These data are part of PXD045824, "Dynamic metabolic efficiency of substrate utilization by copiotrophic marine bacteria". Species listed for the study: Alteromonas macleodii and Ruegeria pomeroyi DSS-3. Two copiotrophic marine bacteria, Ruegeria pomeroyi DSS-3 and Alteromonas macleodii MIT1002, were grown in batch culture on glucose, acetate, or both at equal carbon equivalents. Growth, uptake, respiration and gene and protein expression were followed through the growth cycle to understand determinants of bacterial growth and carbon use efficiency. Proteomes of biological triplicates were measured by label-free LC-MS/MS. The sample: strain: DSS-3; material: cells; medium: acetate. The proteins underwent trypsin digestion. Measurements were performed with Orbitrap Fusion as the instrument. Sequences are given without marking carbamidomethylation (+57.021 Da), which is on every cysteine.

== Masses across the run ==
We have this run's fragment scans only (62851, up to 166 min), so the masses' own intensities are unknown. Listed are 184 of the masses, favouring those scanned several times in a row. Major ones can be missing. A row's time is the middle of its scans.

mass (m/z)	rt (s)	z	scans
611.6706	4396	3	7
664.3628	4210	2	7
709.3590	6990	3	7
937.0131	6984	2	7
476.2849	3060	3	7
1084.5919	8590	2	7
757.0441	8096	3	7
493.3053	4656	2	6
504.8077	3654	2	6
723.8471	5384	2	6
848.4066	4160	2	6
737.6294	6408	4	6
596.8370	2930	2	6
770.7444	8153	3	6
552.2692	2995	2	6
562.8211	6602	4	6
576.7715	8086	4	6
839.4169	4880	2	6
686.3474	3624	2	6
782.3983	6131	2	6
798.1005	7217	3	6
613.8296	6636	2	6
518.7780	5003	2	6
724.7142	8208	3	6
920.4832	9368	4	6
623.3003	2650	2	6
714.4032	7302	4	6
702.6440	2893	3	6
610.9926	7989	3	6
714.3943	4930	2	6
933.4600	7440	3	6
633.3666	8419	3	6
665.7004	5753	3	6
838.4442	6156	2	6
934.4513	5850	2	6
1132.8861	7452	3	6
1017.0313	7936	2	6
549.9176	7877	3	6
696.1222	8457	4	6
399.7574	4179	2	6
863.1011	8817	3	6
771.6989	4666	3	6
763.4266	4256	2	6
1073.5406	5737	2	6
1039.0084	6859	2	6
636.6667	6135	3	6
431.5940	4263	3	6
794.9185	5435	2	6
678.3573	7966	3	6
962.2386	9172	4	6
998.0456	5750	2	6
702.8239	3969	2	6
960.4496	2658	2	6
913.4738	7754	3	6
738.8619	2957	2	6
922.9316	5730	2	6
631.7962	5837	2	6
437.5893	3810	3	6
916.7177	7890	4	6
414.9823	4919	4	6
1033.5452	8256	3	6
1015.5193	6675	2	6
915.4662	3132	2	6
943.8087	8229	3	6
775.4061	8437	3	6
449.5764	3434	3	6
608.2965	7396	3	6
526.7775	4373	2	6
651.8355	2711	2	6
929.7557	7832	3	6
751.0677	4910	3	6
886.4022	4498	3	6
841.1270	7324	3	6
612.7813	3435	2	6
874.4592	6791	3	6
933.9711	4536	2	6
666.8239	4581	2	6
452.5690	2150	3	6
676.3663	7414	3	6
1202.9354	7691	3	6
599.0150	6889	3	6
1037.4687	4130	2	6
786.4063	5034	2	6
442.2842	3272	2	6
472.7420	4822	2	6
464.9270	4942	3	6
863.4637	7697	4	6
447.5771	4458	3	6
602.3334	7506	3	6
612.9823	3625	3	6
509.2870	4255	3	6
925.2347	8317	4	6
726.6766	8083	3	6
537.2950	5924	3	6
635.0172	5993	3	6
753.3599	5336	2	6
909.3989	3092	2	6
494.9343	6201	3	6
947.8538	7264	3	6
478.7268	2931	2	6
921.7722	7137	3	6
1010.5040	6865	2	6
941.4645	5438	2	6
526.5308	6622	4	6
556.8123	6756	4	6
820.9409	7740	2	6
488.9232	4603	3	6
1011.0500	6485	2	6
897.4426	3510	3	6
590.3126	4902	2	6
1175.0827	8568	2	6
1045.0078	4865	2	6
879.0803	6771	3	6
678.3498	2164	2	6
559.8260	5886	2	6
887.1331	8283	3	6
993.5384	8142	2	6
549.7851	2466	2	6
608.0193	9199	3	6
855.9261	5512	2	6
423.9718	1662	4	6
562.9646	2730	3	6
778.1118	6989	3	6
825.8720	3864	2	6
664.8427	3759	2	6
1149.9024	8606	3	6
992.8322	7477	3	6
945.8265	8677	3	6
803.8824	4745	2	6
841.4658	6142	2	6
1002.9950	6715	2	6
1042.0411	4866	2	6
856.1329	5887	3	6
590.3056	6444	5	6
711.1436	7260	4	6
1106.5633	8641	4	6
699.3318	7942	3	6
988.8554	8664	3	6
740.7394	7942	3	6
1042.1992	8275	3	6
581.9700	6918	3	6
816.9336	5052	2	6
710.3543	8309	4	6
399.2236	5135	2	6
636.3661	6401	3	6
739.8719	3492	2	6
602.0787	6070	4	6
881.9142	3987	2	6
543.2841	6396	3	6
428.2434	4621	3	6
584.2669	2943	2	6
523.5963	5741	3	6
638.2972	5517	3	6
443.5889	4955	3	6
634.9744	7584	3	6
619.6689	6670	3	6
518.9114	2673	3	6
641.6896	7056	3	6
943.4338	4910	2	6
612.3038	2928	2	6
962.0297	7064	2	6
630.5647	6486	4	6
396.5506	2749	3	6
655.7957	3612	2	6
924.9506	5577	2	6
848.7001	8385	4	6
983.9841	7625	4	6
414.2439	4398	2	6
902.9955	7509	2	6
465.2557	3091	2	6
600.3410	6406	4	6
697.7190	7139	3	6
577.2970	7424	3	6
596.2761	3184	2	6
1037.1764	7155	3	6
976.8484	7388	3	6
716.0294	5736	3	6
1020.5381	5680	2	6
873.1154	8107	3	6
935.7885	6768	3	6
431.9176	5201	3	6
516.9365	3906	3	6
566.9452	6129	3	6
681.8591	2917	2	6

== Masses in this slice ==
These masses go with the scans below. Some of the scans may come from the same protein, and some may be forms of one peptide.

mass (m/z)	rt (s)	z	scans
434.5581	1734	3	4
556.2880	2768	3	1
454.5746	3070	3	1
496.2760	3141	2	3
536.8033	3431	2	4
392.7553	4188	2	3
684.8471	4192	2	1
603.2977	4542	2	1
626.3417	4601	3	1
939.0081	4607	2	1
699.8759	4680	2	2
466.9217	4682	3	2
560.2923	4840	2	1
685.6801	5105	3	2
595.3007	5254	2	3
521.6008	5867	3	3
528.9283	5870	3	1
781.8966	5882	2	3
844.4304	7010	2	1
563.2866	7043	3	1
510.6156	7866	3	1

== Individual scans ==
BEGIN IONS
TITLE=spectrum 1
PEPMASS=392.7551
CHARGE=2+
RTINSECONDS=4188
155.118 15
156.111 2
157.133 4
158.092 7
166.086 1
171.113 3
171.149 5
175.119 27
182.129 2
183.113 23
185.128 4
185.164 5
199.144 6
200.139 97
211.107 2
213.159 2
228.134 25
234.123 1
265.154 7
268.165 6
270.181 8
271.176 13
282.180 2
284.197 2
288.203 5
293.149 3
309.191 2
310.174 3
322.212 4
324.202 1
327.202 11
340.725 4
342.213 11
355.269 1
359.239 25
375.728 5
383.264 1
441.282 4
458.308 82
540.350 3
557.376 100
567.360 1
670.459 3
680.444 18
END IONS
ID: NLVVALR
ID confidence: 0.99
Interpreted peaks: 175.119 = y1, 288.203 = y2, 359.239 = y3, 458.308 = y4, 557.376 = y5, 670.459 = y6, 228.134 = b2, 327.202 = b3, 158.092 = y1-NH3, 271.176 = y2-NH3, 342.213 = y3-NH3, 441.282 = y4-NH3, 540.350 = y5-NH3, 211.107 = b2-NH3, 309.191 = b3-H2O, 310.174 = b3-NH3, 200.139 = a2, 157.133 = AL-CO internal, 171.113 = VA internal, 171.149 = VV-CO internal, 185.128 = AL internal, 185.164 = LV-CO internal, 199.144 = VV internal, 213.159 = LV internal, 270.181 = VVA internal, 284.197 = VAL internal, 383.264 = LVVA internal

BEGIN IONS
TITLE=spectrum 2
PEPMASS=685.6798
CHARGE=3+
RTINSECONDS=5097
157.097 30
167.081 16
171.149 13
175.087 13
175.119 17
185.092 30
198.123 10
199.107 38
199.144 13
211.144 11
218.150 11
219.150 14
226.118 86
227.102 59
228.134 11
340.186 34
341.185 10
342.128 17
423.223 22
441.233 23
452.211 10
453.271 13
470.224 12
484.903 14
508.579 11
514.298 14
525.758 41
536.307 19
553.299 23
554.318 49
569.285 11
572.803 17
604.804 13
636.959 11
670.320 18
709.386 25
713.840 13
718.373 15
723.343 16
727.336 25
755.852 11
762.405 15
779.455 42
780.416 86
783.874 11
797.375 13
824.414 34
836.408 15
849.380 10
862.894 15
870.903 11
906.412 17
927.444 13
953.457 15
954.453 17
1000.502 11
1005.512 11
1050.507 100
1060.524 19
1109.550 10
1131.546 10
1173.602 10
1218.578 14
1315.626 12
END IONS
ID: LPELTPEPQPEDGVTYAAK
ID confidence: 0.99
Interpreted peaks: 218.150 = y2, 553.299 = y5, 709.386 = y7, 824.414 = y8, 953.457 = y9, 1050.507 = y10, 525.758 = y10++, 211.144 = b2, 340.186 = b3, 453.271 = b4, 554.318 = b5, 780.416 = b7, 536.307 = b5-H2O, 762.405 = b7-H2O, 342.128 = PED internal, 441.233 = PELT internal, 452.211 = PEPQ internal, 954.453 = y9 13C

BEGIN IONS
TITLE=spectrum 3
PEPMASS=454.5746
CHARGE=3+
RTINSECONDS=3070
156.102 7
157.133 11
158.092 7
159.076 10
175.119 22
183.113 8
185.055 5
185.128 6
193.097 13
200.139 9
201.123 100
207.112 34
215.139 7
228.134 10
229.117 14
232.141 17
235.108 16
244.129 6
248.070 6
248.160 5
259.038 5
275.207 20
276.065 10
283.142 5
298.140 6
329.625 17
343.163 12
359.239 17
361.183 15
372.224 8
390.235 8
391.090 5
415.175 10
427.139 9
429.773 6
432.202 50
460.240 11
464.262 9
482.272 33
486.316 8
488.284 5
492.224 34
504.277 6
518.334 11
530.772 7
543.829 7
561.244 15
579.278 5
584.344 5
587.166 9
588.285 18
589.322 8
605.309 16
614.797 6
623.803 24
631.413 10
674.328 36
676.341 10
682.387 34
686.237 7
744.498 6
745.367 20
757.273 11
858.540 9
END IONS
ID: DCDINLIKDKK
ID confidence: 0.90
Interpreted peaks: 275.207 = y2, 390.235 = y3, 518.334 = y4, 631.413 = y5, 744.498 = y6, 858.540 = y7, 429.773 = y7++, 486.316 = y8++, 543.829 = y9++, 276.065 = b2, 391.090 = b3, 372.224 = y3-H2O, 248.070 = a2

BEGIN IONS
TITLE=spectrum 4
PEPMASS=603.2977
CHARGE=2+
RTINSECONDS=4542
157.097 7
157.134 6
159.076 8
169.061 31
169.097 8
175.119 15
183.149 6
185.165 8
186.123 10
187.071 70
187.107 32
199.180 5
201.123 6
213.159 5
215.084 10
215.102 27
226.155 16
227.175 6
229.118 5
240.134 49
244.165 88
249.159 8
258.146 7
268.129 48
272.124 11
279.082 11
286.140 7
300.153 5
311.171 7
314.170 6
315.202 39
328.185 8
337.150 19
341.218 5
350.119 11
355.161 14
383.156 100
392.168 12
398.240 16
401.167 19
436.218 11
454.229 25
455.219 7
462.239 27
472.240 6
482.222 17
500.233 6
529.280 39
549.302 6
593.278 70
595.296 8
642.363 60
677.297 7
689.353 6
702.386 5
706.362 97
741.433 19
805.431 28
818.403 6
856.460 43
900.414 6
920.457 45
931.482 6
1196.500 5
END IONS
ID: EGVDVIMM(ox)APK
ID confidence: 0.98
Interpreted peaks: 244.165 = y2, 315.202 = y3, 462.239 = y4, 593.278 = y5, 706.362 = y6, 805.431 = y7, 920.457 = y8, 187.071 = b2, 286.140 = b3, 401.167 = b4, 500.233 = b5, 226.155 = y2-H2O, 398.240 = y4-CH4SO, 529.280 = y5-CH4SO, 642.363 = y6-CH4SO, 741.433 = y7-CH4SO, 856.460 = y8-CH4SO, 169.061 = b2-H2O, 268.129 = b3-H2O, 383.156 = b4-H2O, 482.222 = b5-H2O, 159.076 = a2, 258.146 = a3, 472.240 = a5, 157.097 = GV internal, 169.097 = AP internal, 185.165 = VI-CO internal, 187.107 = VD-CO internal, 213.159 = VI internal, 215.102 = VD internal, 272.124 = GVD internal, 279.082 = MM(ox) internal, 314.170 = VDV internal, 328.185 = DVI internal, 350.119 = MM(ox)A internal, 392.168 = IMM(ox) internal

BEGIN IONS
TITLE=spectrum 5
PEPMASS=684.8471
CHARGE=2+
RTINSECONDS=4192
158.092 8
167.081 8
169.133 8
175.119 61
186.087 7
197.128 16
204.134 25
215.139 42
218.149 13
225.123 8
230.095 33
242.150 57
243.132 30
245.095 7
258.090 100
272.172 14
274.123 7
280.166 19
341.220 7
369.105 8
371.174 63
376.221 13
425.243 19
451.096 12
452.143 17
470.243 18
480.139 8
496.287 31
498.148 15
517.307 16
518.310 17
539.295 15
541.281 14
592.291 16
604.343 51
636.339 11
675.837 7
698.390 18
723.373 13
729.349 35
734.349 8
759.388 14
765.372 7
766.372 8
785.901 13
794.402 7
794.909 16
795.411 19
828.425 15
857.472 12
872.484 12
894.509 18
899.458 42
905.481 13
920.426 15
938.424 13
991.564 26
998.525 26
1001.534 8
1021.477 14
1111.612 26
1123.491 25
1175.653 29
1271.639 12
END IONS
ID: PCLVAVHTDATGK
ID confidence: 0.99
Interpreted peaks: 204.134 = y2, 376.221 = y4, 592.291 = y6, 729.349 = y7, 828.425 = y8, 899.458 = y9, 998.525 = y10, 1111.612 = y11, 1271.639 = y12, 258.090 = b2, 371.174 = b3, 470.243 = b4, 541.281 = b5, 759.388 = b7-H2O, 230.095 = a2, 675.837 = precursor-H2O++

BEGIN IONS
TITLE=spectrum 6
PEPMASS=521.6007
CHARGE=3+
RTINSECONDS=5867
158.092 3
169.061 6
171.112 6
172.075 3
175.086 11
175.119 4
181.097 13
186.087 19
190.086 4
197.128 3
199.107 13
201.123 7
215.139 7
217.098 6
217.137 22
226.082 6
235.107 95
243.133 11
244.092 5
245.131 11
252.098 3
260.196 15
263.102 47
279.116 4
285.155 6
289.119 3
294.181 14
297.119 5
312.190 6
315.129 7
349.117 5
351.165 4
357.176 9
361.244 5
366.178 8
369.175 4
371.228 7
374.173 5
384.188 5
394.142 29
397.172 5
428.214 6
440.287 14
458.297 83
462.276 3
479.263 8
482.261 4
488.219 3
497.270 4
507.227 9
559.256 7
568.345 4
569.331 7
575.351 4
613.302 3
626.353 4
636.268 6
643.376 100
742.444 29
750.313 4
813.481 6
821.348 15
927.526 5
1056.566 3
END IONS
ID: DFMLENAVGQPTIK
ID confidence: 0.99
Interpreted peaks: 260.196 = y2, 361.244 = y3, 458.297 = y4, 643.376 = y6, 742.444 = y7, 813.481 = y8, 927.526 = y9, 1056.566 = y10, 263.102 = b2, 394.142 = b3, 507.227 = b4, 636.268 = b5, 750.313 = b6, 821.348 = b7, 440.287 = y4-H2O, 568.345 = y5-H2O, 569.331 = y5-NH3, 626.353 = y6-NH3, 235.107 = a2, 158.092 = NA-CO internal, 171.112 = AV internal, 181.097 = PT-H2O internal, 186.087 = NA internal, 197.128 = TI-H2O internal, 199.107 = PT internal, 215.139 = TI internal, 217.137 = ML-CO internal, 226.082 = EN-H2O internal, 243.133 = LE internal, 244.092 = EN internal, 245.131 = ML internal, 279.116 = FM internal, 285.155 = NAV internal, 294.181 = PTI-H2O internal, 297.119 = ENA-H2O internal, 312.190 = PTI internal, 315.129 = ENA internal, 357.176 = LEN internal, 374.173 = MLE internal, 384.188 = GQPT internal, 428.214 = LENA internal, 488.219 = MLEN internal

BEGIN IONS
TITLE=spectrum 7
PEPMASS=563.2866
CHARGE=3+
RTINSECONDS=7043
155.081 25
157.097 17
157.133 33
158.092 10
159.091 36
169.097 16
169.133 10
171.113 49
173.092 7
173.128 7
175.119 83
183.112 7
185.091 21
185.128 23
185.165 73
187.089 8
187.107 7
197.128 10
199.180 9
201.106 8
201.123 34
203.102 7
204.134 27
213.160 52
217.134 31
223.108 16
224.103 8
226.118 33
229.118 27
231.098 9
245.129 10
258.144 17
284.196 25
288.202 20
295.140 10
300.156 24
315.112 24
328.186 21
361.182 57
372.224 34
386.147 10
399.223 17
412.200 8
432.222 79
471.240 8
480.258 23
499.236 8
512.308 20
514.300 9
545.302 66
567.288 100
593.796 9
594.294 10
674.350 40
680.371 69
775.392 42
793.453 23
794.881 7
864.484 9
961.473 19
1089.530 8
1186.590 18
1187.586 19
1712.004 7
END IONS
ID: GLSPFPGAWTEIAGER
ID confidence: 0.99
Interpreted peaks: 175.119 = y1, 361.182 = y3, 432.222 = y4, 545.302 = y5, 674.350 = y6, 775.392 = y7, 961.473 = y8, 1089.530 = y10, 1186.590 = y11, 593.796 = y11++, 171.113 = b2, 258.144 = b3, 158.092 = y1-NH3, 226.118 = PGA internal, 412.200 = PGAW internal, 159.091 = immonium W, 594.294 = y11++ 13C, 1187.586 = y11 13C
Likely also present: VLDLAPGCALLSYAAR (3+, m/z 563.97): 213.160 = b2, 328.186 = b3, 480.258 = y4, 512.308 = b5, 567.288 = y5, 680.371 = y6, 793.453 = y7

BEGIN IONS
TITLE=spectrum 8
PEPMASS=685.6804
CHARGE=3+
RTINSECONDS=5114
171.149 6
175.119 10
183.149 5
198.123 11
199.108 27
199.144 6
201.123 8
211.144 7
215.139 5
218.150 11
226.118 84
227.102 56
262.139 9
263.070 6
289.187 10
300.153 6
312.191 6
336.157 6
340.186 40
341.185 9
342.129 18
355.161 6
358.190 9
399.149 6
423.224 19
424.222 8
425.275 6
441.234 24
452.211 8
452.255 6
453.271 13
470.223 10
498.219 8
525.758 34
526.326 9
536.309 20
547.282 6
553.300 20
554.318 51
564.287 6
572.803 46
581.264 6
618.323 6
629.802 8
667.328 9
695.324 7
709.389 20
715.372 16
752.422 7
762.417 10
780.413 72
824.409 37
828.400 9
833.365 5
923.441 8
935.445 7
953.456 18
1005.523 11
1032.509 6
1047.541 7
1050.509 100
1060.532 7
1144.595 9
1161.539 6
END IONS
The same precursor as scan 2 and at about the same time. The peaks in common include scan 2's b7, y2, y5, y7, y8, y9, y10 and y10++.
ID: LPELTPEPQPEDGVTYAAK
ID confidence: 0.99
Interpreted peaks: 218.150 = y2, 289.187 = y3, 553.300 = y5, 709.389 = y7, 824.409 = y8, 953.456 = y9, 1050.509 = y10, 525.758 = y10++, 211.144 = b2, 340.186 = b3, 453.271 = b4, 554.318 = b5, 780.413 = b7, 1005.523 = b9, 201.123 = y2-NH3, 935.445 = y9-H2O, 1161.539 = y11-NH3, 629.802 = y12-NH3++, 536.309 = b5-H2O, 183.149 = a2, 312.191 = a3, 425.275 = a4, 526.326 = a5, 752.422 = a7, 198.123 = PQ-CO internal, 199.108 = TP internal, 215.139 = LT internal, 226.118 = PQ internal, 227.102 = PE internal, 336.157 = TYA internal, 342.129 = PED internal, 355.161 = EPQ internal, 399.149 = PEDG internal, 441.234 = PELT internal, 452.211 = PEPQ internal, 498.219 = PEDGV internal, 667.328 = PELTPE internal

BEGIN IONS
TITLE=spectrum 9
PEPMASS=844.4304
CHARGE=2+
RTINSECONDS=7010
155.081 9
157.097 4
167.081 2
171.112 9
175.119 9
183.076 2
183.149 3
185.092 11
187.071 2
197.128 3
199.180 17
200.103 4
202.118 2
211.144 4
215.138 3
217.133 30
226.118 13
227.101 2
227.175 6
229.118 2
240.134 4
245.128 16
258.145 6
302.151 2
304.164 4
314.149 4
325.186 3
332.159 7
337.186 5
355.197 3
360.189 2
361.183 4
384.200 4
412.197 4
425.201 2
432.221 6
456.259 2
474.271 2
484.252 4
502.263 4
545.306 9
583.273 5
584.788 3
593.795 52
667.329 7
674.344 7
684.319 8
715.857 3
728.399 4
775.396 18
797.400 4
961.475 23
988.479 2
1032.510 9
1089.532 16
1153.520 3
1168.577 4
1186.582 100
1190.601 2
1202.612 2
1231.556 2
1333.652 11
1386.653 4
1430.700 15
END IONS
The same neutral mass as scan 7, at another charge. Shared peaks include that scan's y4, y5, y6, y7, y8, y10, y11 and y11++.
ID: GLSPFPGAWTEIAGER
ID confidence: 0.90
Interpreted peaks: 175.119 = y1, 304.164 = y2, 361.183 = y3, 432.221 = y4, 545.306 = y5, 674.344 = y6, 775.396 = y7, 961.475 = y8, 1032.510 = y9, 1089.532 = y10, 1186.582 = y11, 593.795 = y11++, 1333.652 = y12, 667.329 = y12++, 1430.700 = y13, 715.857 = y13++, 171.112 = b2, 258.145 = b3, 355.197 = b4, 502.263 = b5, 1168.577 = y11-H2O, 584.788 = y11-H2O++, 240.134 = b3-H2O, 337.186 = b4-H2O, 484.252 = b5-H2O, 474.271 = a5, 155.081 = PG internal, 157.097 = SP-CO internal, 167.081 = SP-H2O internal, 185.092 = SP internal, 187.071 = GE internal, 217.133 = PF-CO internal, 226.118 = PGA internal, 245.128 = PF internal, 302.151 = FPG internal, 314.149 = SPF-H2O internal, 332.159 = SPF internal, 412.197 = PGAW internal

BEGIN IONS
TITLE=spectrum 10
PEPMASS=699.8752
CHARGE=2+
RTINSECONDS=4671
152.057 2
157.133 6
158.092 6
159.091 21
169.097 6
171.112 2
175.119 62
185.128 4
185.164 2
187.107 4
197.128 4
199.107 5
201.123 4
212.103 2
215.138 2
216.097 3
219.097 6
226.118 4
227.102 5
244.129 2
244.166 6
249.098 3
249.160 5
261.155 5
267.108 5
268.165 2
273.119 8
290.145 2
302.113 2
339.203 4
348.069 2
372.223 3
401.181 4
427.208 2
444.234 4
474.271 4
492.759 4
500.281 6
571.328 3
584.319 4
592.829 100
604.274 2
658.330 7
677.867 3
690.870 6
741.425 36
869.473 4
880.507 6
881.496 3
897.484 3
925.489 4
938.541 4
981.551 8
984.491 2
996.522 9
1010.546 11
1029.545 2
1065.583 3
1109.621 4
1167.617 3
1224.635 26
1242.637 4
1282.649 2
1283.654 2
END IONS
ID: VDWTRPAVAIDR
ID confidence: 0.99
Interpreted peaks: 175.119 = y1, 290.145 = y2, 474.271 = y4, 741.425 = y7, 592.829 = y10++, 401.181 = b3, 658.330 = b5, 925.489 = b8, 996.522 = b9, 1224.635 = b11, 158.092 = y1-NH3, 273.119 = y2-NH3, 880.507 = y8-NH3, 981.551 = y9-NH3, 1167.617 = y10-NH3, 584.319 = y10-NH3++, 1282.649 = y11-NH3, 187.107 = a2, 690.870 = precursor-H2O++, 157.133 = AI-CO internal, 169.097 = PA internal, 171.112 = AV internal, 185.128 = AI internal, 268.165 = PAV internal, 302.113 = DW internal, 339.203 = PAVA internal, 444.234 = WTR internal, 159.091 = immonium W, 1283.654 = y11-NH3 13C

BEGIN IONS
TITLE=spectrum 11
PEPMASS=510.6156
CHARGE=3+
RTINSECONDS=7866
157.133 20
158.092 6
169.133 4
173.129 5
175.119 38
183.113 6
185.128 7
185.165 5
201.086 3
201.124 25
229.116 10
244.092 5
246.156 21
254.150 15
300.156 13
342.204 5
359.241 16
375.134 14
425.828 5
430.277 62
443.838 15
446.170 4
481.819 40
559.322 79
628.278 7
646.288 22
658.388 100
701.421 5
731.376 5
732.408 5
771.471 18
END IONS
ID: LSAMGADLIVEALAR
ID confidence: 0.99
Interpreted peaks: 175.119 = y1, 246.156 = y2, 359.241 = y3, 430.277 = y4, 559.322 = y5, 658.388 = y6, 771.471 = y7, 201.124 = b2, 646.288 = b7, 158.092 = y1-NH3, 183.113 = b2-H2O, 254.150 = b3-H2O, 628.278 = b7-H2O, 173.129 = a2, 157.133 = AL-CO internal, 185.128 = AL internal, 201.086 = EA internal, 244.092 = GAD internal, 300.156 = ADL internal, 342.204 = DLI internal, 375.134 = MGAD internal

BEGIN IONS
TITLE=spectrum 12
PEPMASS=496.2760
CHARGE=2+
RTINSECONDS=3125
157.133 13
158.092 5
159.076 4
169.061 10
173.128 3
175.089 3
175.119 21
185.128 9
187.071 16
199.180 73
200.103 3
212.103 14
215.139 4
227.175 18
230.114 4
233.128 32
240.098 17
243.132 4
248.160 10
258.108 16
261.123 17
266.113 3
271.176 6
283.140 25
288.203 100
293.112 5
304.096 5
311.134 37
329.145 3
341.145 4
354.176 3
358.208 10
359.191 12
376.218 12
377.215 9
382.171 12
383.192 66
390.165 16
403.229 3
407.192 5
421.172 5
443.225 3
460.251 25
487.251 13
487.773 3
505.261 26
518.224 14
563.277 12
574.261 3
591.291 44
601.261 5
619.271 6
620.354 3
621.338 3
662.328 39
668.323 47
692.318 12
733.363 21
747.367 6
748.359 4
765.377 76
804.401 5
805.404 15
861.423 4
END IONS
ID: ILPYEQTK
ID confidence: 0.99
Interpreted peaks: 248.160 = y2, 376.218 = y3, 505.261 = y4, 668.323 = y5, 765.377 = y6, 383.192 = y6++, 227.175 = b2, 358.208 = y3-H2O, 359.191 = y3-NH3, 487.251 = y4-H2O, 747.367 = y6-H2O, 199.180 = a2, 390.165 = PYE internal, 421.172 = YEQ internal, 518.224 = PYEQ internal, 619.271 = PYEQT internal

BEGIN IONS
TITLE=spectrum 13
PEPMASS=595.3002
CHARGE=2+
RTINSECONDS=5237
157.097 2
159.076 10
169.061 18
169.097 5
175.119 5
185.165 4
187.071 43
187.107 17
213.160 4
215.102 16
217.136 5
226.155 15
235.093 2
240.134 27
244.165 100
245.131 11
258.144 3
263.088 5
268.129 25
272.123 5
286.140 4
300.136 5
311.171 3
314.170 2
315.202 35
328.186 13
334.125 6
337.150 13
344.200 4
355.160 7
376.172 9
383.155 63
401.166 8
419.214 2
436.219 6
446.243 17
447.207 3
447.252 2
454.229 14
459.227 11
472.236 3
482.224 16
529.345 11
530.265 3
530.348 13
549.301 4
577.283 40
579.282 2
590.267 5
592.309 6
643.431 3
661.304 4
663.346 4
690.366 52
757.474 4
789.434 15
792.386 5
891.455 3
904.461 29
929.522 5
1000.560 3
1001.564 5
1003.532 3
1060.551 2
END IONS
Compared with scan 4, the neutral mass is about 15.99 Da lighter. Shared peaks include scan 4's b2, b3, b4, y2 and y3. Moved by the same mass: that scan's y4 to 446.243, y5 to 577.283, y6 to 690.366, y7 to 789.434, y8 to 904.461.
ID: EGVDVIMMAPK
ID confidence: 0.99
Interpreted peaks: 244.165 = y2, 315.202 = y3, 446.243 = y4, 577.283 = y5, 690.366 = y6, 789.434 = y7, 904.461 = y8, 1003.532 = y9, 1060.551 = y10, 187.071 = b2, 286.140 = b3, 401.166 = b4, 226.155 = y2-H2O, 169.061 = b2-H2O, 268.129 = b3-H2O, 383.155 = b4-H2O, 482.224 = b5-H2O, 159.076 = a2, 258.144 = a3, 157.097 = GV internal, 169.097 = AP internal, 185.165 = VI-CO internal, 187.107 = VD-CO internal, 213.160 = VI internal, 215.102 = VD internal, 217.136 = IM-CO internal, 235.093 = MM-CO internal, 245.131 = IM internal, 263.088 = MM internal, 272.123 = GVD internal, 300.136 = MAP internal, 314.170 = VDV internal, 328.186 = DVI internal, 334.125 = MMA internal, 344.200 = VIM internal, 376.172 = IMM internal, 447.207 = IMMA internal, 459.227 = DVIM internal

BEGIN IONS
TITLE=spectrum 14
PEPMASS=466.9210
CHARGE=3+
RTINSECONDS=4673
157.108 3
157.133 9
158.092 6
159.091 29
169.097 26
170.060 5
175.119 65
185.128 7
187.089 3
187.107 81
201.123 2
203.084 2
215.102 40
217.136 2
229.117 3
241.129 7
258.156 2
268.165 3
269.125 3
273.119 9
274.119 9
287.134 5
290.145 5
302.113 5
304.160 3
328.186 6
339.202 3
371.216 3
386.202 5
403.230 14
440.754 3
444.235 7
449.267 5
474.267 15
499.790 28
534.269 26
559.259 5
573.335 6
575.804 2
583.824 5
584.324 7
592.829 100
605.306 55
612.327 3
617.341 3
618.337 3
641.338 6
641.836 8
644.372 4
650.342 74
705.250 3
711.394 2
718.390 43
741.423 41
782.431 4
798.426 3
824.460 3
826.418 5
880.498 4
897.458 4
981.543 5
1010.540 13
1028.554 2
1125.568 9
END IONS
Same neutral mass as scan 10, at another charge and at about the same time. The peaks in common include scan 10's y1, y2, y4, y7 and y10++.
ID: VDWTRPAVAIDR
ID confidence: 0.99
Interpreted peaks: 175.119 = y1, 290.145 = y2, 403.230 = y3, 474.267 = y4, 573.335 = y5, 644.372 = y6, 741.423 = y7, 371.216 = y7++, 449.267 = y8++, 499.790 = y9++, 592.829 = y10++, 650.342 = y11++, 215.102 = b2, 826.418 = b7, 157.108 = y1-H2O, 158.092 = y1-NH3, 273.119 = y2-NH3, 386.202 = y3-NH3, 880.498 = y8-NH3, 440.754 = y8-NH3++, 981.543 = y9-NH3, 583.824 = y10-H2O++, 641.338 = y11-H2O++, 641.836 = y11-NH3++, 187.107 = a2, 798.426 = a7, 157.133 = AI-CO internal, 169.097 = PA internal, 185.128 = AI internal, 201.123 = ID-CO internal, 229.117 = ID internal, 258.156 = TR internal, 268.165 = PAV internal, 274.119 = DW-CO internal, 302.113 = DW internal, 339.202 = PAVA internal, 444.235 = WTR internal, 559.259 = DWTR internal, 159.091 = immonium W
Likely also present: DVIAMVER (2+, m/z 466.75): 304.160 = y2, 328.186 = b3, 534.269 = y4, 605.306 = y5, 718.390 = y6

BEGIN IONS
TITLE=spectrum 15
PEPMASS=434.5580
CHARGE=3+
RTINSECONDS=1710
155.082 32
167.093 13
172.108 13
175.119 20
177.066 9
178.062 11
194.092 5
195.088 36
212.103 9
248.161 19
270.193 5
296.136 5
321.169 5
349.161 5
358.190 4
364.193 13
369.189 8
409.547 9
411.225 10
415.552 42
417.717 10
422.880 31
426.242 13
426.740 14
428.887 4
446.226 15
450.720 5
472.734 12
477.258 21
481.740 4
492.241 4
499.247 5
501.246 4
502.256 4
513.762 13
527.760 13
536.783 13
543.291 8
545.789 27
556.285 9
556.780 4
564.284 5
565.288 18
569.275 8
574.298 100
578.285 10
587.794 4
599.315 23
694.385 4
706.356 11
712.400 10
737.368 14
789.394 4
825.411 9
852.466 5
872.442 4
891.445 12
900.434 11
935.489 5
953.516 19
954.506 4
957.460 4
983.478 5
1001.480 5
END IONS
ID: GPGHTVRGEYTK
ID confidence: 0.99
Interpreted peaks: 248.161 = y2, 411.225 = y3, 852.466 = y7, 426.740 = y7++, 953.516 = y8, 477.258 = y8++, 545.789 = y9++, 364.193 = y9+++, 574.298 = y10++, 415.552 = y11+++, 155.082 = b2, 212.103 = b3, 349.161 = b4, 891.445 = b9, 446.226 = b9++, 527.760 = b10++, 578.285 = b11++, 935.489 = y8-H2O, 536.783 = y9-H2O++, 565.288 = y10-H2O++, 194.092 = b3-H2O, 569.275 = b11-H2O++, 321.169 = a4, 428.887 = precursor-NH3+++, 167.093 = GH-CO internal, 195.088 = GH internal, 296.136 = GHT internal

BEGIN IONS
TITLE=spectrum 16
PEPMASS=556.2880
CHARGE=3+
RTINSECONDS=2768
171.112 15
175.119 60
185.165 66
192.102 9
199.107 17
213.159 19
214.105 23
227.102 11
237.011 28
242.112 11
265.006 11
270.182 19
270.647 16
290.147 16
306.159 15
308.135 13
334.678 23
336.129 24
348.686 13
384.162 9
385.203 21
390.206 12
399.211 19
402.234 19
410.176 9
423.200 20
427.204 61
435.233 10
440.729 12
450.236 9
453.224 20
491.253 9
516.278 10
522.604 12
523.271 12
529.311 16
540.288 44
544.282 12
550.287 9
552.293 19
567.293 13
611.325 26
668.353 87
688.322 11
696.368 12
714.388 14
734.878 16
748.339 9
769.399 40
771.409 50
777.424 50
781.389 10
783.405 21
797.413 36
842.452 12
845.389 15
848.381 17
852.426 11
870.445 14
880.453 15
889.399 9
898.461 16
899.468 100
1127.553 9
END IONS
ID: TPIRAEETTGALHDR
ID confidence: 0.99
Interpreted peaks: 175.119 = y1, 290.147 = y2, 427.204 = y3, 214.105 = y3++, 540.288 = y4, 270.647 = y4++, 611.325 = y5, 668.353 = y6, 334.678 = y6++, 769.399 = y7, 385.203 = y7++, 870.445 = y8, 734.878 = y13++, 783.405 = y14++, 522.604 = y14+++, 199.107 = b2, 797.413 = b7, 399.211 = b7++, 898.461 = b8, 410.176 = y3-NH3, 852.426 = y8-H2O, 390.206 = b7-H2O++, 880.453 = b8-H2O, 440.729 = b8-H2O++, 491.253 = b9-H2O++, 171.112 = a2, 550.287 = precursor-H2O+++, 696.368 = PIRAEE internal
Likely also present: VIGAGGGAGPVTR (2+, m/z 556.31): 213.159 = b2, 270.182 = b3, 529.311 = y5, 714.388 = y8, 771.409 = y9, 842.452 = y10, 899.468 = y11

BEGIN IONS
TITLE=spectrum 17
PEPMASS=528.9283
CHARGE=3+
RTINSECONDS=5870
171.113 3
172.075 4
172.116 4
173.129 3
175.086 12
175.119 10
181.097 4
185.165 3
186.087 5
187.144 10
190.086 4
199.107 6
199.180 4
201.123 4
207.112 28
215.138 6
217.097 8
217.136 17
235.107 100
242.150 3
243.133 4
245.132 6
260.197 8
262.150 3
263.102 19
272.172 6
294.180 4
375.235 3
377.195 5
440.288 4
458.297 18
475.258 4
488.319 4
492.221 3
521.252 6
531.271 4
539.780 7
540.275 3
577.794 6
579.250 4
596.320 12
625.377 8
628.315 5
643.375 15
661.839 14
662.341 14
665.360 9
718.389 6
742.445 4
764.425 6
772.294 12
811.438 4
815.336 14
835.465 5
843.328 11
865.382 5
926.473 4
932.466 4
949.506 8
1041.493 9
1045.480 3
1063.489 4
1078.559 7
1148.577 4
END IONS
ID: unknown

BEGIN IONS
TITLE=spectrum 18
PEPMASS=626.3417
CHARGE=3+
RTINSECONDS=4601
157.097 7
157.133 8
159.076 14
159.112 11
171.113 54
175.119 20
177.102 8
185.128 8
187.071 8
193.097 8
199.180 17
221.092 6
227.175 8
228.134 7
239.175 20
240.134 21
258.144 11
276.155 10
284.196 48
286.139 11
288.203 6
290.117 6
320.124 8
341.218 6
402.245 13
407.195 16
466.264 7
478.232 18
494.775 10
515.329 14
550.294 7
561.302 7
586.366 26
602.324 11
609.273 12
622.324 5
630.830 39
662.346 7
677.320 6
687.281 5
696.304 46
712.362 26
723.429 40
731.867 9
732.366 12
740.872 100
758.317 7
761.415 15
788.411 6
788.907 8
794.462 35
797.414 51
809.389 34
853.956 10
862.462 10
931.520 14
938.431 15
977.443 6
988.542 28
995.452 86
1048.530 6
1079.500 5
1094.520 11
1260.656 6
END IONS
ID: VAILGYGSQGHAHALNLR
ID confidence: 0.99
Interpreted peaks: 175.119 = y1, 288.203 = y2, 402.245 = y3, 515.329 = y4, 586.366 = y5, 723.429 = y6, 794.462 = y7, 931.520 = y8, 466.264 = y8++, 988.542 = y9, 494.775 = y9++, 602.324 = y11++, 1260.656 = y12, 630.830 = y12++, 712.362 = y13++, 740.872 = y14++, 797.414 = y15++, 853.956 = y16++, 171.113 = b2, 284.196 = b3, 761.415 = b8, 550.294 = y10-NH3++, 622.324 = y12-NH3++, 731.867 = y14-H2O++, 732.366 = y14-NH3++, 788.411 = y15-H2O++, 788.907 = y15-NH3++, 157.133 = AI-CO internal, 185.128 = AI internal, 193.097 = GY-CO internal, 199.180 = IL-CO internal, 221.092 = GY internal, 227.175 = IL internal, 228.134 = LN internal, 341.218 = LNL internal
Likely also present: ASVGEISMAMEK (2+, m/z 626.80): 159.076 = b2, 258.144 = b3, 276.155 = y2, 407.195 = y3, 478.232 = y4, 609.273 = y5, 696.304 = y6, 809.389 = y7, 938.431 = y8, 977.443 = b10, 995.452 = y9, 1094.520 = y10

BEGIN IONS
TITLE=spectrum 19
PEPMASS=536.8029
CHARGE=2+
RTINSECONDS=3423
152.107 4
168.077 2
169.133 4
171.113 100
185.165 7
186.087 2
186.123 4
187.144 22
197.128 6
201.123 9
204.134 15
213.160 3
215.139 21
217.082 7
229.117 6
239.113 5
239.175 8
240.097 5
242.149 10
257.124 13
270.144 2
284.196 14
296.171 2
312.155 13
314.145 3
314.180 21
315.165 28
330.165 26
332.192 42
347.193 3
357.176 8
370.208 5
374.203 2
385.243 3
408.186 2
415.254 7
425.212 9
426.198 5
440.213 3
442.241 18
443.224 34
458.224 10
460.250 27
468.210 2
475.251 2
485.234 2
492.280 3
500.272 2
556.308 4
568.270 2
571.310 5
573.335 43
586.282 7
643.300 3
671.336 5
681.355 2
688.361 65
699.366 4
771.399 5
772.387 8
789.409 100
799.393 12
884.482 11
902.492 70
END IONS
ID: AVLTDIQQGK
ID confidence: 0.99
Interpreted peaks: 204.134 = y2, 332.192 = y3, 460.250 = y4, 573.335 = y5, 688.361 = y6, 789.409 = y7, 902.492 = y8, 171.113 = b2, 284.196 = b3, 385.243 = b4, 500.272 = b5, 186.123 = y2-H2O, 314.180 = y3-H2O, 315.165 = y3-NH3, 442.241 = y4-H2O, 443.224 = y4-NH3, 556.308 = y5-NH3, 671.336 = y6-NH3, 771.399 = y7-H2O, 772.387 = y7-NH3, 884.482 = y8-H2O, 492.280 = y9-H2O++, 185.165 = VL-CO internal, 186.087 = QG internal, 187.144 = LT-CO internal, 197.128 = LT-H2O internal, 201.123 = DI-CO internal, 213.160 = VL internal, 215.139 = LT internal, 217.082 = TD internal, 229.117 = DI internal, 242.149 = IQ internal, 257.124 = QQ internal, 312.155 = LTD-H2O internal, 314.145 = QQG internal, 330.165 = LTD internal, 357.176 = DIQ internal, 370.208 = IQQ internal, 458.224 = TDIQ internal, 485.234 = DIQQ internal

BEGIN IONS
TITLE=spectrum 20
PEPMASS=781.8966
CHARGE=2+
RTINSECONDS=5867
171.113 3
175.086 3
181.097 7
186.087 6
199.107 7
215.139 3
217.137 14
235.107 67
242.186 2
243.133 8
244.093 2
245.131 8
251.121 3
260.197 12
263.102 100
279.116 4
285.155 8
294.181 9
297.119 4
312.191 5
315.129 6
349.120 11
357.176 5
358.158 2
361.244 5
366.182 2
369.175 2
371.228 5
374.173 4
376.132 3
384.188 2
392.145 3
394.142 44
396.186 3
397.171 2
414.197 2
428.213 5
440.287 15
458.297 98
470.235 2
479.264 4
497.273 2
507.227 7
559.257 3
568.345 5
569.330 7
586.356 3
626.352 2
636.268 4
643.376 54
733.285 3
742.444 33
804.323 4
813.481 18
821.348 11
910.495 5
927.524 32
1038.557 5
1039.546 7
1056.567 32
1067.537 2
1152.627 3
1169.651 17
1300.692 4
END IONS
The same neutral mass as scan 6, at another charge and at about the same time. Recurring here: that scan's y2, y3, y4, y6, y7, y8, y9 and y10.
ID: DFMLENAVGQPTIK
ID confidence: 0.99
Interpreted peaks: 260.197 = y2, 361.244 = y3, 458.297 = y4, 586.356 = y5, 643.376 = y6, 742.444 = y7, 813.481 = y8, 927.524 = y9, 1056.567 = y10, 1169.651 = y11, 1300.692 = y12, 263.102 = b2, 394.142 = b3, 507.227 = b4, 636.268 = b5, 821.348 = b7, 242.186 = y2-H2O, 440.287 = y4-H2O, 568.345 = y5-H2O, 569.330 = y5-NH3, 626.352 = y6-NH3, 910.495 = y9-NH3, 1038.557 = y10-H2O, 1039.546 = y10-NH3, 1152.627 = y11-NH3, 376.132 = b3-H2O, 733.285 = b6-NH3, 804.323 = b7-NH3, 235.107 = a2, 171.113 = AV internal, 181.097 = PT-H2O internal, 186.087 = NA internal, 199.107 = PT internal, 215.139 = TI internal, 217.137 = ML-CO internal, 243.133 = LE internal, 244.093 = EN internal, 245.131 = ML internal, 251.121 = FM-CO internal, 279.116 = FM internal, 285.155 = NAV internal, 294.181 = PTI-H2O internal, 297.119 = ENA-H2O internal, 312.191 = PTI internal, 315.129 = ENA internal, 357.176 = LEN internal, 374.173 = MLE internal, 384.188 = GQPT internal, 414.197 = ENAV internal, 428.213 = LENA internal

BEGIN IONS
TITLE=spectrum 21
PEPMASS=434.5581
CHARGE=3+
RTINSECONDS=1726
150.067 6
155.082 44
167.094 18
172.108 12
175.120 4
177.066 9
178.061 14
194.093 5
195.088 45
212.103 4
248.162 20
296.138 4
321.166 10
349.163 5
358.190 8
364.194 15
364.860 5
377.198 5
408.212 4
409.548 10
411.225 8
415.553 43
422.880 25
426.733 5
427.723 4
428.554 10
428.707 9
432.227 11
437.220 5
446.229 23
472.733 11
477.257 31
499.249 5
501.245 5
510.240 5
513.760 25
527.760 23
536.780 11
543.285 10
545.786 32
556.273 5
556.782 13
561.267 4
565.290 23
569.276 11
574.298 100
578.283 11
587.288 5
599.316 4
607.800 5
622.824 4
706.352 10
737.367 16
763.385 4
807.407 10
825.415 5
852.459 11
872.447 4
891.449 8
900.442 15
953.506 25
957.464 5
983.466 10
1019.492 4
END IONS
Same precursor as scan 15 and at about the same time. Recurring here: that scan's y7, y7++, y8, y8++, y9++, y9+++, y10++ and y11+++.
ID: GPGHTVRGEYTK
ID confidence: 0.99
Interpreted peaks: 248.162 = y2, 411.225 = y3, 377.198 = y6++, 852.459 = y7, 426.733 = y7++, 953.506 = y8, 477.257 = y8++, 545.786 = y9++, 364.194 = y9+++, 574.298 = y10++, 622.824 = y11++, 415.553 = y11+++, 155.082 = b2, 212.103 = b3, 349.163 = b4, 891.449 = b9, 446.229 = b9++, 527.760 = b10++, 578.283 = b11++, 536.780 = y9-H2O++, 565.290 = y10-H2O++, 194.093 = b3-H2O, 437.220 = b9-H2O++, 569.276 = b11-H2O++, 321.166 = a4, 428.554 = precursor-H2O+++, 167.094 = GH-CO internal, 195.088 = GH internal, 296.138 = GHT internal

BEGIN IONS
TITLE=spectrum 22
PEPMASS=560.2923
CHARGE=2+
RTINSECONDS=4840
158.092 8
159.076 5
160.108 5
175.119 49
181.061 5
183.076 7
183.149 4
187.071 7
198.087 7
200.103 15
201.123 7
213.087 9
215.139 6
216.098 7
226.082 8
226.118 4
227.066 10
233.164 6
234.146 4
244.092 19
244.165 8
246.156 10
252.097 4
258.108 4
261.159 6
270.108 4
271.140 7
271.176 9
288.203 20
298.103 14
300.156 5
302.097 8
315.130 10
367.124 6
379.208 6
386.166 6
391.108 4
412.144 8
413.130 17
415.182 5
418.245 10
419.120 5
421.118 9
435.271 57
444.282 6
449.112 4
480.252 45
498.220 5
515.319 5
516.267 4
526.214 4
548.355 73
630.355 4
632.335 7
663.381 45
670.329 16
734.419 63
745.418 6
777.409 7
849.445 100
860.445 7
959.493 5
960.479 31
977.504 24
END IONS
ID: AAQDADIFLR
ID confidence: 0.99
Interpreted peaks: 175.119 = y1, 288.203 = y2, 435.271 = y3, 548.355 = y4, 663.381 = y5, 734.419 = y6, 849.445 = y7, 977.504 = y8, 271.140 = b3, 386.166 = b4, 158.092 = y1-NH3, 271.176 = y2-NH3, 418.245 = y3-NH3, 959.493 = y8-H2O, 960.479 = y8-NH3, 480.252 = y8-H2O++, 159.076 = DA-CO internal, 187.071 = DA internal, 200.103 = AQ internal, 216.098 = QD-CO internal, 233.164 = IF-CO internal, 244.092 = QD internal, 261.159 = IF internal, 300.156 = ADI internal, 302.097 = DAD internal, 315.130 = AQD internal, 415.182 = DADI internal

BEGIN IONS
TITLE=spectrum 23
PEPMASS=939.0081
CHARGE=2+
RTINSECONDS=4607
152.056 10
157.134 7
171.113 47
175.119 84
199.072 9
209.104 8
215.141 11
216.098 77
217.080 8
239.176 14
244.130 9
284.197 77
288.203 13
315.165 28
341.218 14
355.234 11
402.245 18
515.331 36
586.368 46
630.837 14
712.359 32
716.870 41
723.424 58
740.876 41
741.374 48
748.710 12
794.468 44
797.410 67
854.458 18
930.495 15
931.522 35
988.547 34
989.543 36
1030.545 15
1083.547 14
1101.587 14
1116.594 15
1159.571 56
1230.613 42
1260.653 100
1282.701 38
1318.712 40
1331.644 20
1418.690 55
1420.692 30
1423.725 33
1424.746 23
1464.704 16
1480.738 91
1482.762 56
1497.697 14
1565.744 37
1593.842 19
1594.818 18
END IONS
The same neutral mass as scan 18, at another charge and at about the same time. The peaks in common include scan 18's y7, y8, y9, y12, y12++, y13++, y14++ and y15++.
ID: VAILGYGSQGHAHALNLR
ID confidence: 0.99
Interpreted peaks: 175.119 = y1, 288.203 = y2, 402.245 = y3, 515.331 = y4, 586.368 = y5, 723.424 = y6, 794.468 = y7, 931.522 = y8, 988.547 = y9, 1116.594 = y10, 1260.653 = y12, 630.837 = y12++, 1423.725 = y13, 712.359 = y13++, 1480.738 = y14, 740.876 = y14++, 1593.842 = y15, 797.410 = y15++, 171.113 = b2, 284.197 = b3, 1083.547 = b11, 930.495 = precursor-NH3++, 209.104 = HA internal, 216.098 = SQ internal, 341.218 = LNL internal, 355.234 = AILG internal, 741.374 = y14++ 13C, 989.543 = y9 13C

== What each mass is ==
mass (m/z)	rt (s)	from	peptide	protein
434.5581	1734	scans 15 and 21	GPGHTVRGEYTK	ilvC
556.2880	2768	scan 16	TPIRAEETTGALHDR	fmt
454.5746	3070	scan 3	DCDINLIKDKK	ilvC
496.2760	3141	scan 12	ILPYEQTK	ilvC
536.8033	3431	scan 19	AVLTDIQQGK	ilvC
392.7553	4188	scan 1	NLVVALR	ilvC
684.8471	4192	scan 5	PCLVAVHTDATGK	ilvC
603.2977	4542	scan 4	EGVDVIMM(ox)APK	ilvC
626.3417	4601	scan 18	VAILGYGSQGHAHALNLR	ilvC
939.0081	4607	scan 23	VAILGYGSQGHAHALNLR	ilvC
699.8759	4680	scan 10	VDWTRPAVAIDR	fmt
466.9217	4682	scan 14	VDWTRPAVAIDR	fmt
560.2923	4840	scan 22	AAQDADIFLR	fmt
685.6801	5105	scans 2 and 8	LPELTPEPQPEDGVTYAAK	fmt
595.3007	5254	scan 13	EGVDVIMMAPK	ilvC
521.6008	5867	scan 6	DFMLENAVGQPTIK	ilvC
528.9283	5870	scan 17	no label	-
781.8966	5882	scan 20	DFMLENAVGQPTIK	ilvC
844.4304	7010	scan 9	GLSPFPGAWTEIAGER	fmt
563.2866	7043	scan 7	GLSPFPGAWTEIAGER	fmt
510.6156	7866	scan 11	LSAMGADLIVEALAR	fmt

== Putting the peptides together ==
- Scans 1, 3, 4, 5, 6, 12, 13, 15, 18, 19, 20, 21 and 23: 9 peptides of Ketol-acid reductoisomerase (NADP(+)) (ilvC, Q5LTP7). These scans cover residues 8-36, 42-48, 121-143, 148-160, 266-273, 278-287 and 291-304 of its 340 residues.
- Scans 2, 7, 8, 9, 10, 11, 14, 16 and 22: 6 peptides of Methionyl-tRNA formyltransferase (fmt, Q5LNI8). These scans cover residues 153-201, 209-220, 224-239 and 282-291 of its 301 residues.